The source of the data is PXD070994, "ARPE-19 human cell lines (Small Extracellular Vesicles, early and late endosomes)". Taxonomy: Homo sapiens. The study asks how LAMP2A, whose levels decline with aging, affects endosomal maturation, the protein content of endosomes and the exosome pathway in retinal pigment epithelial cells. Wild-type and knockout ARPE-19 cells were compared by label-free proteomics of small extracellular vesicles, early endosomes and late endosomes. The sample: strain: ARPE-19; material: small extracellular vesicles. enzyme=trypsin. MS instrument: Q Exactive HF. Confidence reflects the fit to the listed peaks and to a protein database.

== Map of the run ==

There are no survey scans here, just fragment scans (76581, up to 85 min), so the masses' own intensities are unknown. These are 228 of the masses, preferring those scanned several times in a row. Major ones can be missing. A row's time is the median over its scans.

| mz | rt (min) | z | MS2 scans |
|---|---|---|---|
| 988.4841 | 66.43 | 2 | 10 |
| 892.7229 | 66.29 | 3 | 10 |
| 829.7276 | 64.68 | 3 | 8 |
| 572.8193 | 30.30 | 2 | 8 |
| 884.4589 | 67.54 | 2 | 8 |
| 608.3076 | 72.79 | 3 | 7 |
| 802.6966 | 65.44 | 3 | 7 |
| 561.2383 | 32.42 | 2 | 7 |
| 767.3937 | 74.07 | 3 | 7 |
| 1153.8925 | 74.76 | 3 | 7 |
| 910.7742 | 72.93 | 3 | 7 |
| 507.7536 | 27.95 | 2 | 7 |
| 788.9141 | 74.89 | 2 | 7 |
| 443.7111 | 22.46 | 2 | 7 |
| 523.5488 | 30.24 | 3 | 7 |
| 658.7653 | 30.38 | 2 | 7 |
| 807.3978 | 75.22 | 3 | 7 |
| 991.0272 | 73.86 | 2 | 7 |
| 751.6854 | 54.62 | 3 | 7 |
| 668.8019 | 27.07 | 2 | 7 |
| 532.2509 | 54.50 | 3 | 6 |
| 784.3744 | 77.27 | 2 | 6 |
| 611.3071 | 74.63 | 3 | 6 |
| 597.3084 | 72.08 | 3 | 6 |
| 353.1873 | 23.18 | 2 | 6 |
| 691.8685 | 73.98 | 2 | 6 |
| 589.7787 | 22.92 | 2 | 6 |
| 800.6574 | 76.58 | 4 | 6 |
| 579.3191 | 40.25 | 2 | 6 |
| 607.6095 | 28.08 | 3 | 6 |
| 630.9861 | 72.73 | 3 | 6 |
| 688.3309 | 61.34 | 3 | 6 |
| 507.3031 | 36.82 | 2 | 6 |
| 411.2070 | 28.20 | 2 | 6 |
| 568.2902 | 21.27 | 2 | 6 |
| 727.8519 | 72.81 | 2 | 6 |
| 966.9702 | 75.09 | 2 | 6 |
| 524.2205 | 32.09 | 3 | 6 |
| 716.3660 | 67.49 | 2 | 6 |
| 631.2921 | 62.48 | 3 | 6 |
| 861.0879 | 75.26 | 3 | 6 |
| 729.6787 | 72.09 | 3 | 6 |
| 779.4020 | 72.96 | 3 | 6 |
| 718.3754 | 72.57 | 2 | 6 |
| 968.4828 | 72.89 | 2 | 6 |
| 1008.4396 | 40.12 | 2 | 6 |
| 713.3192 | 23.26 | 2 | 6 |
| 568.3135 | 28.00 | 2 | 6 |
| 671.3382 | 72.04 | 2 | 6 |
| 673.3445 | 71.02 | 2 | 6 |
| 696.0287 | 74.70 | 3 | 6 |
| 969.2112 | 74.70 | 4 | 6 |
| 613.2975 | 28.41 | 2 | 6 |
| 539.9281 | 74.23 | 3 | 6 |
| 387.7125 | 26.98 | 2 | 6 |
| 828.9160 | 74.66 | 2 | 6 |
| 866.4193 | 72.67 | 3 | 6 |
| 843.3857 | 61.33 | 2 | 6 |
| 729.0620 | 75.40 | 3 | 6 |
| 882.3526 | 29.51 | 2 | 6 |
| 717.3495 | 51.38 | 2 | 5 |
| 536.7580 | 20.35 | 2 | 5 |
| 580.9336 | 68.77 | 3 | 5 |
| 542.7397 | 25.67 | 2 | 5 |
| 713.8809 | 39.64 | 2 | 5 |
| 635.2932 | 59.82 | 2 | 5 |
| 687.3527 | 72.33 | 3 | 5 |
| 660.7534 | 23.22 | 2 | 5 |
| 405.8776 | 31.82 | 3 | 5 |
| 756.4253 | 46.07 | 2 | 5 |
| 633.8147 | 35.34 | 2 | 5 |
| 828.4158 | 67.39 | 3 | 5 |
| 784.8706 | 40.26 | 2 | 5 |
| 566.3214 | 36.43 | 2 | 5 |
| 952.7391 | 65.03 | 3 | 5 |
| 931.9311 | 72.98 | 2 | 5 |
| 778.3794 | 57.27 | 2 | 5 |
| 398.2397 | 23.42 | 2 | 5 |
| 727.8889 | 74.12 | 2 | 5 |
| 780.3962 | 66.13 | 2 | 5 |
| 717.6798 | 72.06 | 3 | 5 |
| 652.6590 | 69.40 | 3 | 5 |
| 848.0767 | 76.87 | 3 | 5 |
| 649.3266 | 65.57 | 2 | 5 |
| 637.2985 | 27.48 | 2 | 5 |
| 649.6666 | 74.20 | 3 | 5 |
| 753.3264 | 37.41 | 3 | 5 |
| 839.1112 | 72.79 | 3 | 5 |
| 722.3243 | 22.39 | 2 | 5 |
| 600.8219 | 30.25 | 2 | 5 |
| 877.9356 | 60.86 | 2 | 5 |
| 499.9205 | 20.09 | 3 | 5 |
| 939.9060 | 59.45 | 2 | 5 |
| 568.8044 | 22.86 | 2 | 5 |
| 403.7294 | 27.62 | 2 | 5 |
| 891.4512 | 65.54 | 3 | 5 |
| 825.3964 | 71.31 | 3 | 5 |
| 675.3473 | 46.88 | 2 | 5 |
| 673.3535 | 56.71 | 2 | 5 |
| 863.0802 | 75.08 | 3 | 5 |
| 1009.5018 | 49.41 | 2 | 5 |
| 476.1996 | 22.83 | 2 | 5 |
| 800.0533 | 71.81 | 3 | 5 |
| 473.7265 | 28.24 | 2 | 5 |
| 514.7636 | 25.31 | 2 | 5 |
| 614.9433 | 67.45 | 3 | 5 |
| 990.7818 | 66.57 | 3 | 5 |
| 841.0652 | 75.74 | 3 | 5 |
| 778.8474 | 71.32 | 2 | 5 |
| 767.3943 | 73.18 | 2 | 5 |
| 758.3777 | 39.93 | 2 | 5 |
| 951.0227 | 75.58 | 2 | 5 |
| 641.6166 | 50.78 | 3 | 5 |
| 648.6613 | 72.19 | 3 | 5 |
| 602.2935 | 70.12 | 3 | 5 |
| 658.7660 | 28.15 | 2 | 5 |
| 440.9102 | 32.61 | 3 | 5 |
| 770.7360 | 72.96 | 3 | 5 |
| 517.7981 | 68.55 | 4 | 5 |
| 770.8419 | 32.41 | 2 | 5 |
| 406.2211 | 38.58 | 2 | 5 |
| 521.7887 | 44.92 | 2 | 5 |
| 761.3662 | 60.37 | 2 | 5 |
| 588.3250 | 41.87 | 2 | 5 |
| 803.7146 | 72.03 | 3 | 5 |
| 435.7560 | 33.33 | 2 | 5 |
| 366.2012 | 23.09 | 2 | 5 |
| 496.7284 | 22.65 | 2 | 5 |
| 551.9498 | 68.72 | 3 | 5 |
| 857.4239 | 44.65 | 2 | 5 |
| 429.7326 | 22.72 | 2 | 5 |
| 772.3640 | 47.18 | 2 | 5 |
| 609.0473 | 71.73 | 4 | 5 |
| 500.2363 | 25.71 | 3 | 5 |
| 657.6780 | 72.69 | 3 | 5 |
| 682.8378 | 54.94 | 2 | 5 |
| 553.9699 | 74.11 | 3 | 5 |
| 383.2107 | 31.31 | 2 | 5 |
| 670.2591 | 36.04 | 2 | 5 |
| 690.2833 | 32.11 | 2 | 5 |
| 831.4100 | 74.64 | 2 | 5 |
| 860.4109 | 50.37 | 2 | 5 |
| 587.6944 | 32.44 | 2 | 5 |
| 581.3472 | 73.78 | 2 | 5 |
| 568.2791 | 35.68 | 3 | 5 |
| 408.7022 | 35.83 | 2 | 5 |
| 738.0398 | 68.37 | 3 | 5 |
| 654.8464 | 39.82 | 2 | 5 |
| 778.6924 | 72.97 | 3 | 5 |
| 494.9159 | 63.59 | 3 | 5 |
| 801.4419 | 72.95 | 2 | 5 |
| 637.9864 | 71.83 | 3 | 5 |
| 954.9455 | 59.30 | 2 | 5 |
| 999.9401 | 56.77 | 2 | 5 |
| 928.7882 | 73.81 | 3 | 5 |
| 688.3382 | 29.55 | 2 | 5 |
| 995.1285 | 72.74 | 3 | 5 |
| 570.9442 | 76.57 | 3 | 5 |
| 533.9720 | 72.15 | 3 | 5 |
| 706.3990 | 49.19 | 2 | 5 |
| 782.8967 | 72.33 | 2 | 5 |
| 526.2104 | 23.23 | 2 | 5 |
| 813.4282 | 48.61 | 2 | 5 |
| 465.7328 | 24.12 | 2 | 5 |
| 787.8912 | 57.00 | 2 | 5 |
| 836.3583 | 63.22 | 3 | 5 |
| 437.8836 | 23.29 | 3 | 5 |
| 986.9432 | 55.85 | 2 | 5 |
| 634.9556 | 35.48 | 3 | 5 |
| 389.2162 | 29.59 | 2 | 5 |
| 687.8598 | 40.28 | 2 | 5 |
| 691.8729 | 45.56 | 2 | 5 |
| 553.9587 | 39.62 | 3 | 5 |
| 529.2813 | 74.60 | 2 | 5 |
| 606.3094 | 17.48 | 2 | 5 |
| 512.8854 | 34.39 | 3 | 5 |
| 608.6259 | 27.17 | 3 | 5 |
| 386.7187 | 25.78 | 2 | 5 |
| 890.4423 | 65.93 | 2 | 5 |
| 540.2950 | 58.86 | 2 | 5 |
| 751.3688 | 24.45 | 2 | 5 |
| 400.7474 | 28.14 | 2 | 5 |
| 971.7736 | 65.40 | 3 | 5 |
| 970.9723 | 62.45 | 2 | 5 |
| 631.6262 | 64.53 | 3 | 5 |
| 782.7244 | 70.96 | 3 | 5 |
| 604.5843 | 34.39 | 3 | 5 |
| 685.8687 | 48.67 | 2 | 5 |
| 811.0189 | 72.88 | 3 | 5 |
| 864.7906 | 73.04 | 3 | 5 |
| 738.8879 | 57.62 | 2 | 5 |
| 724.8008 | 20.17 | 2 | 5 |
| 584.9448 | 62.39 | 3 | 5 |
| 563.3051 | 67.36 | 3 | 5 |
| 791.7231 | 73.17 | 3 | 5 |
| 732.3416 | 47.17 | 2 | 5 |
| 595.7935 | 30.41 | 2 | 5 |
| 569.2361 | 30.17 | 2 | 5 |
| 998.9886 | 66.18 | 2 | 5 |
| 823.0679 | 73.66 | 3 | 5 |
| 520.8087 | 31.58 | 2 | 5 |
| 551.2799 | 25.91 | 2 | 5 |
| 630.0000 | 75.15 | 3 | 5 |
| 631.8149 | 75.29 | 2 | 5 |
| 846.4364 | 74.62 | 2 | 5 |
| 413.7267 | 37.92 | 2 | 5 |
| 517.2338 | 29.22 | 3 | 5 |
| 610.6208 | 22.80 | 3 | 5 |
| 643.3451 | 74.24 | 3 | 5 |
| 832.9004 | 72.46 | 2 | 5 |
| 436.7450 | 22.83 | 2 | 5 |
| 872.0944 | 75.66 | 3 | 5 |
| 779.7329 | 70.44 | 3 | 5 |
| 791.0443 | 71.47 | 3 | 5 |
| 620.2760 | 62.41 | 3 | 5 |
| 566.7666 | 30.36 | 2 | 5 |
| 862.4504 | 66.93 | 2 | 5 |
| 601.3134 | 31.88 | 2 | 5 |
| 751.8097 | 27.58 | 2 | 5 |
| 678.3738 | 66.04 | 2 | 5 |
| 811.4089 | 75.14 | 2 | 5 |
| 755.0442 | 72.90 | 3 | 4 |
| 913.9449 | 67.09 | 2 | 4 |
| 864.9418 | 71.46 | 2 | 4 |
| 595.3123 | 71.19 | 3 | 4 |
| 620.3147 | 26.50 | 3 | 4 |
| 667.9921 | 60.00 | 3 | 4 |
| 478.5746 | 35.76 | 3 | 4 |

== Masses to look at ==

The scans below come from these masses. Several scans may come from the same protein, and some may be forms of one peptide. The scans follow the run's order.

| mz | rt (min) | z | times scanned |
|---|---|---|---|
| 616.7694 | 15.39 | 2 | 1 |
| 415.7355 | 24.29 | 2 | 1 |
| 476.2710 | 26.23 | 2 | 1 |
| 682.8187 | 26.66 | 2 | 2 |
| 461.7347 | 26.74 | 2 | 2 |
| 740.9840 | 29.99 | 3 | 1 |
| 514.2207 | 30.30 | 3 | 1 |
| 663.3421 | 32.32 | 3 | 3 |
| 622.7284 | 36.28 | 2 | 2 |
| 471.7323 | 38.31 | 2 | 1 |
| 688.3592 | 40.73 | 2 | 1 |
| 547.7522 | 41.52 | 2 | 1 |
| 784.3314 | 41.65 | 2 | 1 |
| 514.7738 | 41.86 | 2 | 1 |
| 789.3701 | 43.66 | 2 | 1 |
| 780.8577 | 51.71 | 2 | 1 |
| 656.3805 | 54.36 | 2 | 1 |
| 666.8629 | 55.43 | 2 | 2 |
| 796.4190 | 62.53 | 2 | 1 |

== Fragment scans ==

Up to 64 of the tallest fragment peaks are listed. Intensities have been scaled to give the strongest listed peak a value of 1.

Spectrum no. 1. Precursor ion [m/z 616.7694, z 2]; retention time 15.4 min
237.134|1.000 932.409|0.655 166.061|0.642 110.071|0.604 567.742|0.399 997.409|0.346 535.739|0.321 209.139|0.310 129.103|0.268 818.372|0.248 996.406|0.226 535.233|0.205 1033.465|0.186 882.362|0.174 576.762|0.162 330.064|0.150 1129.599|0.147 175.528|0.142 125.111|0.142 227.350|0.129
Assigned peaks: 882.362 y(7); 996.406 y(8) +N; 237.134 b(2) +VH; 932.409 y(8)-CH4SO; 209.139 a(2); 110.071 immonium H
Peptide: VHNSEENTM(+15.99)R - low
Source protein: Prolyl endopeptidase FAP (FAP, Q12884), if the peptide is right

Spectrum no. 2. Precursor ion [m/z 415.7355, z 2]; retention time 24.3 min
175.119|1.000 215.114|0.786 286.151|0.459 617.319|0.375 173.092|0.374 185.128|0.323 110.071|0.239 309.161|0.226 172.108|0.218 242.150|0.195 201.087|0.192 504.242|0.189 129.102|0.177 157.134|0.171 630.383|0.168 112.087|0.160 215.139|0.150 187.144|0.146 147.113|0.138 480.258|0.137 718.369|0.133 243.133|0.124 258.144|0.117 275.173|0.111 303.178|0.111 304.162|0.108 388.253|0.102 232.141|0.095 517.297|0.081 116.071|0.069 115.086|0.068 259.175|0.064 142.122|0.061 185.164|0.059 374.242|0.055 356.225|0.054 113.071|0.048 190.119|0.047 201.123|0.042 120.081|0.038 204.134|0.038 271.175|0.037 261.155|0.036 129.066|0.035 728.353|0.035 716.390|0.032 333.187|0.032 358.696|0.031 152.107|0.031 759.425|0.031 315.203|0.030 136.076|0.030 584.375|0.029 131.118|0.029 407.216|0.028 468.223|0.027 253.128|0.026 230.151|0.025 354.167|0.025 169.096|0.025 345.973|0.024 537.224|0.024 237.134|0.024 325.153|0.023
Assigned peaks: 147.113 y(1) +K; 275.173 y(2) +Q; 388.253 y(3) +I; 517.297 y(4) +E; 630.383 y(5) +L; 759.425 y(6) +E; 201.087 b(2) +AE; 129.102 y(1)-H2O; 258.144 y(2)-NH3; 173.092 a(2)
Peptide: AELEIQK - fairly high
Source protein: Adenine phosphoribosyltransferase (APRT, P07741) (or a close relative)

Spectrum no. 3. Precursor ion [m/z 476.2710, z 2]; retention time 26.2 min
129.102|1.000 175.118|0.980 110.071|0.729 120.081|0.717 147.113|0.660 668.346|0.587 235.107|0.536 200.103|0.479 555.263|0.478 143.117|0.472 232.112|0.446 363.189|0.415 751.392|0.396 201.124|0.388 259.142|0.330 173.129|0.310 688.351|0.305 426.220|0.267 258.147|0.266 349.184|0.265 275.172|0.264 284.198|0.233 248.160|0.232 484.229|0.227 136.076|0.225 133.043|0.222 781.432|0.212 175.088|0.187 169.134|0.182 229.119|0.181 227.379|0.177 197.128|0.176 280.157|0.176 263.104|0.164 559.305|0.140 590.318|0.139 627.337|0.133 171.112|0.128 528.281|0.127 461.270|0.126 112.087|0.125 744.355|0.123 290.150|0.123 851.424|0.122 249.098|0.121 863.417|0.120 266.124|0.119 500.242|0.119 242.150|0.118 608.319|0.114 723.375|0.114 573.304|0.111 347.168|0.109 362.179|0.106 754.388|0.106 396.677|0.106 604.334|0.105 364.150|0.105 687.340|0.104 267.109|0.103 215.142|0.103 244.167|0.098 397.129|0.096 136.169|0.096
Assigned peaks: 175.118 y(1) +R; 290.150 y(2) +D; 347.168 y(3) +G; 484.229 y(4) +H; 555.263 y(5) +A; 668.346 y(6) +L; 781.432 y(7) +I; 171.112 b(2) +GL; 284.198 b(3) +I; 143.117 a(2); 266.124 int. AHG; 110.071 immonium H; 112.087 immonium R-NH3
Peptide: GLILAHGDR - high
Source protein: Cysteine-rich motor neuron 1 protein (CRIM1, Q9NZV1)

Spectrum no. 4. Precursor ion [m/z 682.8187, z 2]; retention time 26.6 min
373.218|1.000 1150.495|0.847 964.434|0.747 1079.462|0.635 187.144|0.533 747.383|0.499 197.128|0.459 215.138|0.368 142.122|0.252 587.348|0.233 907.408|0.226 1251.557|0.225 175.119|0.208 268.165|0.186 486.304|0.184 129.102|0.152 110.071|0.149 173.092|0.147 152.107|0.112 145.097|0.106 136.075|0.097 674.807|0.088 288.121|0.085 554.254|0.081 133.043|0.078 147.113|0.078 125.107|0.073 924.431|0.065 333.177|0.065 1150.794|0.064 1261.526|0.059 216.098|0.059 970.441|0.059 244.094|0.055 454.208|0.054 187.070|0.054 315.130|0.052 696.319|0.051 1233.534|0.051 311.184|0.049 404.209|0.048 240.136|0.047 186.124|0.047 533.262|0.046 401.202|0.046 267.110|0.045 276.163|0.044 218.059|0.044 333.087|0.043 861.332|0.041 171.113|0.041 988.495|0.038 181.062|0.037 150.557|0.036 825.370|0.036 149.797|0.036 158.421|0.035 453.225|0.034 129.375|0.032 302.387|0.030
Assigned peaks: 175.119 y(1) +R; 276.163 y(2) +T; 373.218 y(3) +P; 486.304 y(4) +L; 587.348 y(5) +T; 747.383 y(6) +C(+57.02); 907.408 y(7) +C(+57.02); 454.208 y(7)^2; 964.434 y(8) +G; 1079.462 y(9) +D; 1150.495 y(10) +A; 1251.557 y(11) +T; 215.138 b(2) +LT; 401.202 b(4) +AD; 1233.534 y(11)-H2O; 197.128 b(2)-H2O; 268.165 b(3)-H2O; 861.332 b(8)-H2O; 187.144 a(2); 145.097 int. TA-CO; 173.092 int. TA; 187.070 int. AD; 218.059 int. GC(+57.02); 244.094 int. ADG; 288.121 int. TAD; 333.087 int. DGC(+57.02); 133.043 immonium C(cam)
Peptide: LTADGC(+57.02)C(+57.02)TLPTR - high
Source protein: Cysteine-rich motor neuron 1 protein (CRIM1, Q9NZV1)

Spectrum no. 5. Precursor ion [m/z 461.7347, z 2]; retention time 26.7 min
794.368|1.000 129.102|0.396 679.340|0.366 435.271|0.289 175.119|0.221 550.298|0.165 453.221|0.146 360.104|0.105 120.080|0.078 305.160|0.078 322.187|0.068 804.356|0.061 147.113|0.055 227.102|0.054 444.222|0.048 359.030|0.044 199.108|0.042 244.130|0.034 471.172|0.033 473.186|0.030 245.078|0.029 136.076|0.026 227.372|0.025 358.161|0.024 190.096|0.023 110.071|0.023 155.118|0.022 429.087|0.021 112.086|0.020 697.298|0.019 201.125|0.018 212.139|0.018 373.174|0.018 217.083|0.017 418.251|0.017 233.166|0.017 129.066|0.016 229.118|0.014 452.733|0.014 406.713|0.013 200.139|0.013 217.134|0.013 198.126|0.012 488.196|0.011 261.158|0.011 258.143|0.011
Assigned peaks: 175.119 y(1) +R; 322.187 y(2) +F; 435.271 y(3) +L; 550.298 y(4) +D; 679.340 y(5) +E; 794.368 y(6) +D; 244.130 b(2) +KD; 373.174 b(3) +E; 488.196 b(4) +D; 305.160 y(2)-NH3; 227.102 b(2)-NH3; 471.172 b(4)-NH3; 452.733 parent-H2O^2; 453.221 parent-NH3^2; 201.125 int. DL-CO; 217.083 int. DE-CO; 229.118 int. DL; 233.166 int. LF-CO; 245.078 int. DE; 261.158 int. LF; 358.161 int. EDL; 360.104 int. DED; 473.186 int. DEDL; 112.086 immonium R-NH3; 120.080 immonium F
Peptide: KDEDLFR - high
Source protein: Barrier-to-autointegration factor (BANF1, O75531)

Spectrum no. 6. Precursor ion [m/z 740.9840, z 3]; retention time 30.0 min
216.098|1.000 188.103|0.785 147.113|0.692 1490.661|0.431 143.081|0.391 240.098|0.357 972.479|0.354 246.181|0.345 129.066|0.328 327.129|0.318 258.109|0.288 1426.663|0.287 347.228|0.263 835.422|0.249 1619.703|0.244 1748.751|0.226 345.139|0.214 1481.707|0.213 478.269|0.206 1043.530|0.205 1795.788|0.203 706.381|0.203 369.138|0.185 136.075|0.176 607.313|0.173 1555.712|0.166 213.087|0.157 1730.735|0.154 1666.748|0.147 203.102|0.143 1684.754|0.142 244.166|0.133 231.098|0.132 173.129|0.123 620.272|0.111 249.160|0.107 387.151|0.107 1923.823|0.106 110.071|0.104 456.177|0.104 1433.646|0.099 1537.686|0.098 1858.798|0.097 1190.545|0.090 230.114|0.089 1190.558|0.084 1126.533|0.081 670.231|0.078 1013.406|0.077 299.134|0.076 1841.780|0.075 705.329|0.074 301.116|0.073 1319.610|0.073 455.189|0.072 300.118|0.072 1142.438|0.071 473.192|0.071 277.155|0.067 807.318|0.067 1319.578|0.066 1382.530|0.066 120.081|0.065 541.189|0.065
Assigned peaks: 216.098 b(2) +QS; 1555.712 y(12)-H2O; 188.103 a(2); 120.081 immonium F
Peptide: QSRDC(+57.02)FGC(+57.02)LREWC(+57.02)DAFL picked at isotope +1 - very low
Source protein: Barrier-to-autointegration factor (BANF1, O75531), if the peptide is right

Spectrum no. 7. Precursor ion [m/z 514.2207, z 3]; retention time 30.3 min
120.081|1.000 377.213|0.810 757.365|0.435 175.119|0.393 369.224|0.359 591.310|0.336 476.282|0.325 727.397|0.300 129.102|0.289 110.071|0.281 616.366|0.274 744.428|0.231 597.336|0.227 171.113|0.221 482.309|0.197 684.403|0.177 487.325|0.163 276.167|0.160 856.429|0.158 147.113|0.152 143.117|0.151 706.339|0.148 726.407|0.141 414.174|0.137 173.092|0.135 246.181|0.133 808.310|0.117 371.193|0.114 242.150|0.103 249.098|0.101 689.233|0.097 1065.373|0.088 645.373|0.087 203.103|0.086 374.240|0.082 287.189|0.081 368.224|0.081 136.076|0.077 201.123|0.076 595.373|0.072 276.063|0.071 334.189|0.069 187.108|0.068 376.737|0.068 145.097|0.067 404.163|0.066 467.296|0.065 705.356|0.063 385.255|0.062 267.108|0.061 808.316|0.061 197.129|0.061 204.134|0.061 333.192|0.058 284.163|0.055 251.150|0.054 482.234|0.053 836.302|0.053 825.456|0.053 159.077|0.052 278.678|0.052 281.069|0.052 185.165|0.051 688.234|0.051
Assigned peaks: 175.119 y(1) +R; 276.167 y(2) +T; 377.213 y(3) +T; 476.282 y(4) +V; 591.310 y(5) +D; 705.356 y(6) +N; 414.174 b(3) +FEH; 689.233 b(5) +C(+57.02)N(+0.98); 836.302 b(6) +F; 1065.373 b(8) +ND; 808.310 a(6); 110.071 immonium H; 120.081 immonium F
Peptide: FEHC(+57.02)N(+0.98)FNDVTTR - fairly high
Source protein: CD59 glycoprotein (CD59, P13987)

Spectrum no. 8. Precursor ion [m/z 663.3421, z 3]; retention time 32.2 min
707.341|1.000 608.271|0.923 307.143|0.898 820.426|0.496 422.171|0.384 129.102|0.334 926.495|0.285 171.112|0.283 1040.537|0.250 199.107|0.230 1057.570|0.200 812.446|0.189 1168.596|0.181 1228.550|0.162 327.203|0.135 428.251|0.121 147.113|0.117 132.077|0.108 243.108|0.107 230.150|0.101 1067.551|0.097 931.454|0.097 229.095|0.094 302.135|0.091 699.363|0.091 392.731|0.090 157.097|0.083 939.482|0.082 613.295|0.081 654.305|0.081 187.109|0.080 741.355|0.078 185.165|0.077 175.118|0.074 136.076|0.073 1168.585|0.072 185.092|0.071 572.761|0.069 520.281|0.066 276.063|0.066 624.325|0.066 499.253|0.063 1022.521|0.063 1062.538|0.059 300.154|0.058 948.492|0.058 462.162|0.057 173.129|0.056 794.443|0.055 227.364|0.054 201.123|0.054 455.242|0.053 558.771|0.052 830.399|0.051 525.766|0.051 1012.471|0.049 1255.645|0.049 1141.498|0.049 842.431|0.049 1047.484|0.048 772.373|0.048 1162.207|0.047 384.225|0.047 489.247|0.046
Assigned peaks: 147.113 y(1) +K; 307.143 y(2) +C(+57.02); 422.171 y(3) +D; 608.271 y(5) +SV; 707.341 y(6) +V; 820.426 y(7) +L; 199.107 b(2) +TP; 300.154 b(3) +T; 428.251 b(4) +K; 699.363 b(7) +PSS; 812.446 b(8) +L; 926.495 b(9) +N; 1040.537 b(10) +N; 1168.596 b(11) +Q; 129.102 y(1)-H2O; 931.454 y(8)-NH3; 772.373 y(14)-NH3^2; 794.443 b(8)-H2O; 455.242 b(9)-NH3^2; 1022.521 b(10)-H2O; 171.112 a(2); 157.097 int. PS-CO; 173.129 int. SL-CO; 185.092 int. PS; 187.109 int. VS; 201.123 int. SL; 229.095 int. NN; 230.150 int. TK; 243.108 int. NQ; 276.063 int. DC(+57.02); 302.135 int. SVD; 327.203 int. PTK; 462.162 int. SVDC(+57.02); 499.253 int. PSSLN; 613.295 int. PSSLNN
Peptide: TPTKPSSLNNQLVSVDC(+57.02)K - high
Source protein: Cysteine-rich motor neuron 1 protein (CRIM1, Q9NZV1)

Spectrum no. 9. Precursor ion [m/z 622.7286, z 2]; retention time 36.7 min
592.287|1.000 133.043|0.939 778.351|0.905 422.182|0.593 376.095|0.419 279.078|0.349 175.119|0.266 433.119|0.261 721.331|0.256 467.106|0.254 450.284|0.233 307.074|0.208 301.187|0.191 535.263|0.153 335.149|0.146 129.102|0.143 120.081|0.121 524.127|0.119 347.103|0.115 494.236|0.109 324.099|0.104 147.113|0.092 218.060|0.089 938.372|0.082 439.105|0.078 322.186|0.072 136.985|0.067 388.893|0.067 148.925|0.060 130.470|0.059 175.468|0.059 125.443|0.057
Assigned peaks: 175.119 y(1) +R; 335.149 y(2) +C(+57.02); 422.182 y(3) +S; 535.263 y(4) +L; 592.287 y(5) +G; 721.331 y(6) +E; 778.351 y(7) +G; 938.372 y(8) +C(+57.02); 307.074 b(2) +C(+39.99)Y; 467.106 b(3) +C(+57.02); 524.127 b(4) +G; 279.078 a(2); 439.105 a(3); 218.060 int. C(+57.02)G; 324.099 int. YC(+57.02); 347.103 int. C(+57.02)GE; 133.043 immonium C(cam)
Peptide: C(+39.99)YC(+57.02)GEGLSC(+57.02)R - medium
Source protein: Dickkopf-related protein 1 (DKK1, O94907), if the peptide is right

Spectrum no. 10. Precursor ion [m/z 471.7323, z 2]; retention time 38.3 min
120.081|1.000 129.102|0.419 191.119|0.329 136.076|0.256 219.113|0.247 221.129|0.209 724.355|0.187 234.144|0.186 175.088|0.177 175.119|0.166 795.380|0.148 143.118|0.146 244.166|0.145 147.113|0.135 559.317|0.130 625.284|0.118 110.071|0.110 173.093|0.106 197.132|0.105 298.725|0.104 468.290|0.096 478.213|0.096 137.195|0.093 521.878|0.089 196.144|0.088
Assigned peaks: 147.113 y(1) +K; 234.144 y(2) +S; 478.213 y(4) +DE; 625.284 y(5) +F; 724.355 y(6) +V; 795.380 y(7) +A; 219.113 b(2) +FA; 129.102 y(1)-H2O; 191.119 a(2); 120.081 immonium F
Peptide: FAVFDESK - high
Source protein: Coagulation factor V (F5, P12259)

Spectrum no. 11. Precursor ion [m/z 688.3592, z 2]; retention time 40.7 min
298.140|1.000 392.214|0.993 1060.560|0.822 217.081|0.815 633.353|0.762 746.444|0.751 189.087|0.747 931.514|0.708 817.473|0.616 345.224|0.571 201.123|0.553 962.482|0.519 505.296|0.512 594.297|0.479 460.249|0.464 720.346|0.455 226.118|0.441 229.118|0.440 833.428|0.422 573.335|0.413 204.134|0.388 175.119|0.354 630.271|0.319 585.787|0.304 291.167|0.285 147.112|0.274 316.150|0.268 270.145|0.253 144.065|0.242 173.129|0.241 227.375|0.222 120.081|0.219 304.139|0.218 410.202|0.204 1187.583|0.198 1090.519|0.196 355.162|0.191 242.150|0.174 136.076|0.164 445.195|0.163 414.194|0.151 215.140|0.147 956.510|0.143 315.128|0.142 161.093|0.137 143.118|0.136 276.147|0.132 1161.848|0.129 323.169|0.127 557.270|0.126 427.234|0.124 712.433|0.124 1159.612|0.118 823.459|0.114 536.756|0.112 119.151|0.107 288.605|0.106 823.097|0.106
Assigned peaks: 147.112 y(1) +K; 204.134 y(2) +G; 291.167 y(3) +S; 392.214 y(4) +T; 505.296 y(5) +I; 633.353 y(6) +Q; 746.444 y(7) +I; 817.473 y(8) +A; 931.514 y(9) +N; 1060.560 y(10) +E; 1159.612 y(11) +V; 217.081 b(2) +DT; 316.150 b(3) +V; 445.195 b(4) +E; 630.271 b(6) +NA; 298.140 b(3)-H2O; 189.087 a(2); 173.129 int. TV-CO; 201.123 int. TV; 215.140 int. IT; 229.118 int. VE; 242.150 int. IQ; 315.128 int. ENA; 414.194 int. VENA
Peptide: DTVENAIQITSGK - high
Source protein: Prolyl endopeptidase FAP (FAP, Q12884)

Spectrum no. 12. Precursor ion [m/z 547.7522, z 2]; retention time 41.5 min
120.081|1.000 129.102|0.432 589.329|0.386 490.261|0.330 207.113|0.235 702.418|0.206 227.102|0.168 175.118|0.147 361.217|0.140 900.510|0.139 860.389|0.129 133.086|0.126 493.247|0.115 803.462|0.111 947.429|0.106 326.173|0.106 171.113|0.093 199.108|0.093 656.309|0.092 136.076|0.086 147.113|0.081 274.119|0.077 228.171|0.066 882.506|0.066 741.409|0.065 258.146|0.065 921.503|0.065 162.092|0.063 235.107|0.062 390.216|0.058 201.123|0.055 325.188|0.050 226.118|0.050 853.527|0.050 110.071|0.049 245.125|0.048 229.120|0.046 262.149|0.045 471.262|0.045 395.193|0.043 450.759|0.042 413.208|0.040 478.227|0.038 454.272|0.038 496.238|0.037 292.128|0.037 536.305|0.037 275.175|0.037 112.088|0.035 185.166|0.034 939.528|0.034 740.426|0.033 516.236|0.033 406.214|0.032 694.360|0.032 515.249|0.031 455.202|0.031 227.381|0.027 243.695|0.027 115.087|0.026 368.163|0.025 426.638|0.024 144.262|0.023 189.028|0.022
Assigned peaks: 147.113 y(1) +K; 275.175 y(2) +Q; 406.214 y(3) +M; 493.247 y(4) +S; 656.309 y(5) +Y; 860.389 y(7) +GF; 947.429 y(8) +S; 235.107 b(2) +FS; 292.128 b(3) +G; 129.102 y(1)-H2O; 258.146 y(2)-NH3; 274.119 b(3)-H2O; 207.113 a(2); 368.163 int. GFY; 120.081 immonium F; 136.076 immonium Y
Peptide: FSGFYSMQK - high
Source protein: Cysteine-rich motor neuron 1 protein (CRIM1, Q9NZV1)

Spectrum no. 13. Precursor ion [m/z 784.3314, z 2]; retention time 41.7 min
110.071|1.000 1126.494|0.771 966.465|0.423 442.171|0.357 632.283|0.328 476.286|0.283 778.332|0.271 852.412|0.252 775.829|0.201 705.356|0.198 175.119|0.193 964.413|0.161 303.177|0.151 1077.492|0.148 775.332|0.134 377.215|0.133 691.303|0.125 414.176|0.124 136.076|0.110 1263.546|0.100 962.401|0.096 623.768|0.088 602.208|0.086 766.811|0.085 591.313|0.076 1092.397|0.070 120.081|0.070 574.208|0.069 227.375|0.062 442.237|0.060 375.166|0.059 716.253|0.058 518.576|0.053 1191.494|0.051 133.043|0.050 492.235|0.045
Relative to scan 7, the neutral mass is about 27.01 Da heavier. Shared peaks include that scan's y(1), y(3), y(4), y(5) and y(6). Shifted by that mass: scan 7's b(5) to 716.253, b(8) to 1092.397.
Assigned peaks: 175.119 y(1) +R; 377.215 y(3) +TT; 476.286 y(4) +V; 591.313 y(5) +D; 705.356 y(6) +N; 852.412 y(7) +F; 966.465 y(8) +N; 1126.494 y(9) +C(+57.02); 1263.546 y(10) +H; 632.283 y(10)^2; 442.171 b(3) +(+27.99)-FEH; 602.208 b(4) +C(+57.02); 716.253 b(5) +N; 1092.397 b(8) +FND; 623.768 y(10)-NH3^2; 414.176 a(3); 574.208 a(4); 775.332 parent-H2O^2; 775.829 parent-NH3^2; 110.071 immonium H; 120.081 immonium F; 133.043 immonium C(cam)
Peptide: (+27.99)-FEHC(+57.02)NFNDVTTR - fairly high
Source protein: CD59 glycoprotein (CD59, P13987)

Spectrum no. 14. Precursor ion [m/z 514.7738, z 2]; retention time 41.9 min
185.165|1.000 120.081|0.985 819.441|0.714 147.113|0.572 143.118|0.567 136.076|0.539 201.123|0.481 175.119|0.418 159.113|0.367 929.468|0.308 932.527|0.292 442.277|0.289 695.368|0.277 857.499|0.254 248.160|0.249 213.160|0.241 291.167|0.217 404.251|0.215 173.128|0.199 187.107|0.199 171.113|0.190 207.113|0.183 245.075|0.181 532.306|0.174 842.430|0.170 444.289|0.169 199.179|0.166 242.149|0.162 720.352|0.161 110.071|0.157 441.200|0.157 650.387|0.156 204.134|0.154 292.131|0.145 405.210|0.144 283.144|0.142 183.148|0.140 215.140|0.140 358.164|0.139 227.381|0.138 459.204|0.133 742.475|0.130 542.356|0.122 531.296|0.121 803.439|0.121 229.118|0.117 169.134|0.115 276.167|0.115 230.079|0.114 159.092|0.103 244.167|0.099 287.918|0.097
Assigned peaks: 147.113 y(1) +K; 204.134 y(2) +G; 291.167 y(3) +S; 404.251 y(4) +L; 532.306 y(5) +Q; 695.368 y(6) +Y; 842.430 y(7) +F; 929.468 y(8) +S; 187.107 b(2) +VS; 159.113 a(2); 405.210 int. YQL; 120.081 immonium F; 136.076 immonium Y
Peptide: VSFYQLSGK - high
Source protein: Intraflagellar transport protein 122 homolog (IFT122, Q9HBG6)

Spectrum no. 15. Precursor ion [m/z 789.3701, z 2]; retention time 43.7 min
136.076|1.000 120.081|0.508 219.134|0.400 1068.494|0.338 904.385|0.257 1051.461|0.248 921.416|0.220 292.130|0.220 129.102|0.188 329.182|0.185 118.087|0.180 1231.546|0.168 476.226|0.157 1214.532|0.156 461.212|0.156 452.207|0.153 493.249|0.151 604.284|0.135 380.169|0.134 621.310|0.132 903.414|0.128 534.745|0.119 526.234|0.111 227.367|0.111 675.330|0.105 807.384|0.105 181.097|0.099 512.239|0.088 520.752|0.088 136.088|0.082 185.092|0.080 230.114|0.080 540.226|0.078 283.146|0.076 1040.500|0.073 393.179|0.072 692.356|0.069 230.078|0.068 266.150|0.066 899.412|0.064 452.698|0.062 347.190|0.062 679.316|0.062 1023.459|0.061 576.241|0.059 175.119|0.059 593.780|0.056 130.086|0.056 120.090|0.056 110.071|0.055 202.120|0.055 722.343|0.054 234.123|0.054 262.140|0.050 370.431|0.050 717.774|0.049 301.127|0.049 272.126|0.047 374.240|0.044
Assigned peaks: 118.087 y(1) +V; 219.134 y(2) +T; 347.190 y(3) +Q; 380.169 b(3) +QNH; 493.249 b(4) +L; 621.310 b(5) +Q; 692.356 b(6) +A; 807.384 b(7) +D; 921.416 b(8) +N; 461.212 b(8)^2; 1068.494 b(9) +F; 534.745 b(9)^2; 1231.546 b(10) +Y; 329.182 y(3)-H2O; 476.226 b(4)-NH3; 604.284 b(5)-NH3; 675.330 b(6)-NH3; 903.414 b(8)-H2O; 904.385 b(8)-NH3; 452.207 b(8)-H2O^2; 452.698 b(8)-NH3^2; 1051.461 b(9)-NH3; 526.234 b(9)-NH3^2; 1214.532 b(10)-NH3; 202.120 int. QT-CO; 230.078 int. DN; 230.114 int. QT; 292.130 int. YQ; 393.179 int. YQT; 110.071 immonium H; 120.081 immonium F; 136.076 immonium Y
Peptide: QNHLQADNFYQTV - high
Source protein: Cysteine-rich motor neuron 1 protein (CRIM1, Q9NZV1)

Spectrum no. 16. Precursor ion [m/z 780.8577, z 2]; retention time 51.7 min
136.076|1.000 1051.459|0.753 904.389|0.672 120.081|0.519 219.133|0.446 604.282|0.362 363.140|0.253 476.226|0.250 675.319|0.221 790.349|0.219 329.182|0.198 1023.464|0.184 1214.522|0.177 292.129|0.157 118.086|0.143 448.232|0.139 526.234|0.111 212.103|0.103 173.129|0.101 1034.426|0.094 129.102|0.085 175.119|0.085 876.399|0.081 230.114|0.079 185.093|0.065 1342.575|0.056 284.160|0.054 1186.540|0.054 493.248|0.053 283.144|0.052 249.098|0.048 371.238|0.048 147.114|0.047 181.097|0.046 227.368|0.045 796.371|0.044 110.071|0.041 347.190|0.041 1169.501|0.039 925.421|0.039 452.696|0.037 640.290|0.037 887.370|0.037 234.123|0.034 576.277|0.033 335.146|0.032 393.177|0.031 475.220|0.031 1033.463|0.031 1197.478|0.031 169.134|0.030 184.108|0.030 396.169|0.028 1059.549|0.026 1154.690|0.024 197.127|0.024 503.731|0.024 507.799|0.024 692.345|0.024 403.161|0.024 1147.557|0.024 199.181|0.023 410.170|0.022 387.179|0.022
Compared with scan 15, the neutral mass is about 17.02 Da lighter. The peaks in common include scan 15's y(1), y(2) and y(3). Shifted by that mass: scan 15's b(3) to 363.140, b(4) to 476.226, b(5) to 604.282, b(6) to 675.319, b(7) to 790.349.
Assigned peaks: 118.086 y(1) +V; 219.133 y(2) +T; 347.190 y(3) +Q; 363.140 b(3) +(-17.03)-QNH; 476.226 b(4) +L; 604.282 b(5) +Q; 675.319 b(6) +A; 790.349 b(7) +D; 904.389 b(8) +N; 452.696 b(8)^2; 1051.459 b(9) +F; 526.234 b(9)^2; 1214.522 b(10) +Y; 1342.575 b(11) +Q; 329.182 y(3)-H2O; 640.290 y(5)-NH3; 887.370 b(8)-NH3; 1034.426 b(9)-NH3; 1197.478 b(10)-NH3; 335.146 a(3); 448.232 a(4); 876.399 a(8); 1023.464 a(9); 212.103 int. QT-H2O; 230.114 int. QT; 292.129 int. YQ; 393.177 int. YQT; 493.248 int. NHLQ; 110.071 immonium H; 120.081 immonium F; 136.076 immonium Y
Peptide: (-17.03)-QNHLQADNFYQTV - high
Source protein: Cysteine-rich motor neuron 1 protein (CRIM1, Q9NZV1)

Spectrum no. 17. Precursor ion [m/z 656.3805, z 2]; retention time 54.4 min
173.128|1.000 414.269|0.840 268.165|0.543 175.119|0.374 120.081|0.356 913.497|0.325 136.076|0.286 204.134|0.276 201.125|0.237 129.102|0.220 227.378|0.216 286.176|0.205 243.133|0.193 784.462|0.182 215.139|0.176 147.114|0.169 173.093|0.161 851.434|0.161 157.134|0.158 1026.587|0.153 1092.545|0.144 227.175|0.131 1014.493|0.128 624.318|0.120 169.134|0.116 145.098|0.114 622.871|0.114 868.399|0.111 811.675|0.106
Assigned peaks: 147.114 y(1) +K; 204.134 y(2) +G; 414.269 y(4) +PL; 784.462 y(7) +EQL; 913.497 y(8) +E; 1026.587 y(9) +L; 173.093 b(2) +AT; 286.176 b(3) +L; 129.102 y(1)-H2O; 268.165 b(3)-H2O; 145.098 a(2); 215.139 int. TL; 227.175 int. LL; 243.133 int. LE
Peptide: ATLLEEQLPLGK - high
Source protein: Programmed cell death 1 ligand 2 (PDCD1LG2, Q9BQ51)

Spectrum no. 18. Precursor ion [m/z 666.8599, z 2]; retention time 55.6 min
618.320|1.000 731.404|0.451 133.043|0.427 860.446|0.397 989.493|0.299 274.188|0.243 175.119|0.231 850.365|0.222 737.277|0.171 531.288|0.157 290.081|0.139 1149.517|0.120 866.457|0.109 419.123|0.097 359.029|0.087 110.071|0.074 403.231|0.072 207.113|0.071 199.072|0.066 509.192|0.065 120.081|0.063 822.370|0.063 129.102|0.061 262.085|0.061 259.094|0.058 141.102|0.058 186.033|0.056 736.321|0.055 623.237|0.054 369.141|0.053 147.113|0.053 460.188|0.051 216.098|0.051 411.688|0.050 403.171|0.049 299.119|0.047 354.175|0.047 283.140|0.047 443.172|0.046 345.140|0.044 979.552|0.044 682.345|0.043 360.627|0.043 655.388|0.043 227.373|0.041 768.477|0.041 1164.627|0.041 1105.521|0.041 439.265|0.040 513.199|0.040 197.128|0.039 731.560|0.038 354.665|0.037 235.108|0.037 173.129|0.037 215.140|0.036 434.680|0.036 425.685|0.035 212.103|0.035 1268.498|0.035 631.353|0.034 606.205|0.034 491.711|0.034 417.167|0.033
Assigned peaks: 147.113 y(1) +K; 682.345 y(6); 866.457 y(8) +AL; 979.552 y(9) +L; 1164.627 y(11) +GQ; 631.353 y(12)^2 +P; 354.175 b(4); 129.102 y(1)-H2O; 141.102 a(2); 120.081 immonium F
Peptide: APGQLALFSVSDK - low
Source protein: Bifunctional purine biosynthesis protein ATIC (ATIC, P31939), if the peptide is right

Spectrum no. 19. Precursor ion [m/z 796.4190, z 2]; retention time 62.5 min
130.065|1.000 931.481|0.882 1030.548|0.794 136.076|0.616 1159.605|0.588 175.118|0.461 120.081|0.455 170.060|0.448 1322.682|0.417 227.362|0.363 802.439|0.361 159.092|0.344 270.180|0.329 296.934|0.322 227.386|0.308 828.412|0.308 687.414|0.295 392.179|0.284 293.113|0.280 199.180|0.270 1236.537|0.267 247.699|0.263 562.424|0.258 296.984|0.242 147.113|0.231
Assigned peaks: 175.118 y(1) +R; 687.414 y(6); 802.439 y(7) +D; 931.481 y(8) +E; 1030.548 y(9) +V; 270.180 b(3) +LGV; 293.113 int. YE; 392.179 int. VYE; 136.076 immonium Y
Peptide: LGVYEVEDQITAVR - high
Source protein: Prolyl endopeptidase FAP (FAP, Q12884)

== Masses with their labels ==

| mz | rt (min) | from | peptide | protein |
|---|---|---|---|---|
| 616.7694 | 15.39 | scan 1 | VHNSEENTM(+15.99)R (uncertain) | FAP, if the peptide is right |
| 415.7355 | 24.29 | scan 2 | AELEIQK | APRT (or a close relative) |
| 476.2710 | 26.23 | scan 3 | GLILAHGDR | CRIM1 |
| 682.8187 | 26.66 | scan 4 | LTADGC(+57.02)C(+57.02)TLPTR | CRIM1 |
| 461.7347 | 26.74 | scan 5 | KDEDLFR | BANF1 |
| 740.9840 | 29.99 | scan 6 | QSRDC(+57.02)FGC(+57.02)LREWC(+57.02)DAFL picked at isotope +1 (only a guess) | BANF1, if the peptide is right |
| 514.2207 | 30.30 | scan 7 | FEHC(+57.02)N(+0.98)FNDVTTR | CD59 |
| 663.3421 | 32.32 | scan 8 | TPTKPSSLNNQLVSVDC(+57.02)K | CRIM1 |
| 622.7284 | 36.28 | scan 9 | C(+39.99)YC(+57.02)GEGLSC(+57.02)R (uncertain) | DKK1, if the peptide is right |
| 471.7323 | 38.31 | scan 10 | FAVFDESK | F5 |
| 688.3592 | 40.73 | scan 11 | DTVENAIQITSGK | FAP |
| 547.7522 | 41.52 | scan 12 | FSGFYSMQK | CRIM1 |
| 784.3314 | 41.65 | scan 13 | (+27.99)-FEHC(+57.02)NFNDVTTR | CD59 |
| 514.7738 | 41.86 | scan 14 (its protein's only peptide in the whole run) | VSFYQLSGK | IFT122 (rests on one peptide) |
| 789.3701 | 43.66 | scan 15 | QNHLQADNFYQTV | CRIM1 |
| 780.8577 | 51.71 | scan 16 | (-17.03)-QNHLQADNFYQTV | CRIM1 |
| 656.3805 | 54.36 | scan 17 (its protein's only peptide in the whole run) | ATLLEEQLPLGK | PDCD1LG2 (rests on one peptide) |
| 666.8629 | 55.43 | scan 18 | APGQLALFSVSDK (only a guess) | ATIC, if the peptide is right |
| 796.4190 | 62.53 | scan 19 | LGVYEVEDQITAVR | FAP |

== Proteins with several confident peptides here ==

- Scans 3, 4, 8, 12, 15 and 16: 5 peptides of Cysteine-rich motor neuron 1 protein (CRIM1, Q9NZV1). These scans cover residues 279-290, 407-415, 975-992 and 1015-1036 of its 1036 residues.
- Scans 11 and 19: 2 peptides of Prolyl endopeptidase FAP (FAP, Q12884). These scans cover residues 382-394 and 592-605 of its 760 residues. Scan 1 may belong here too.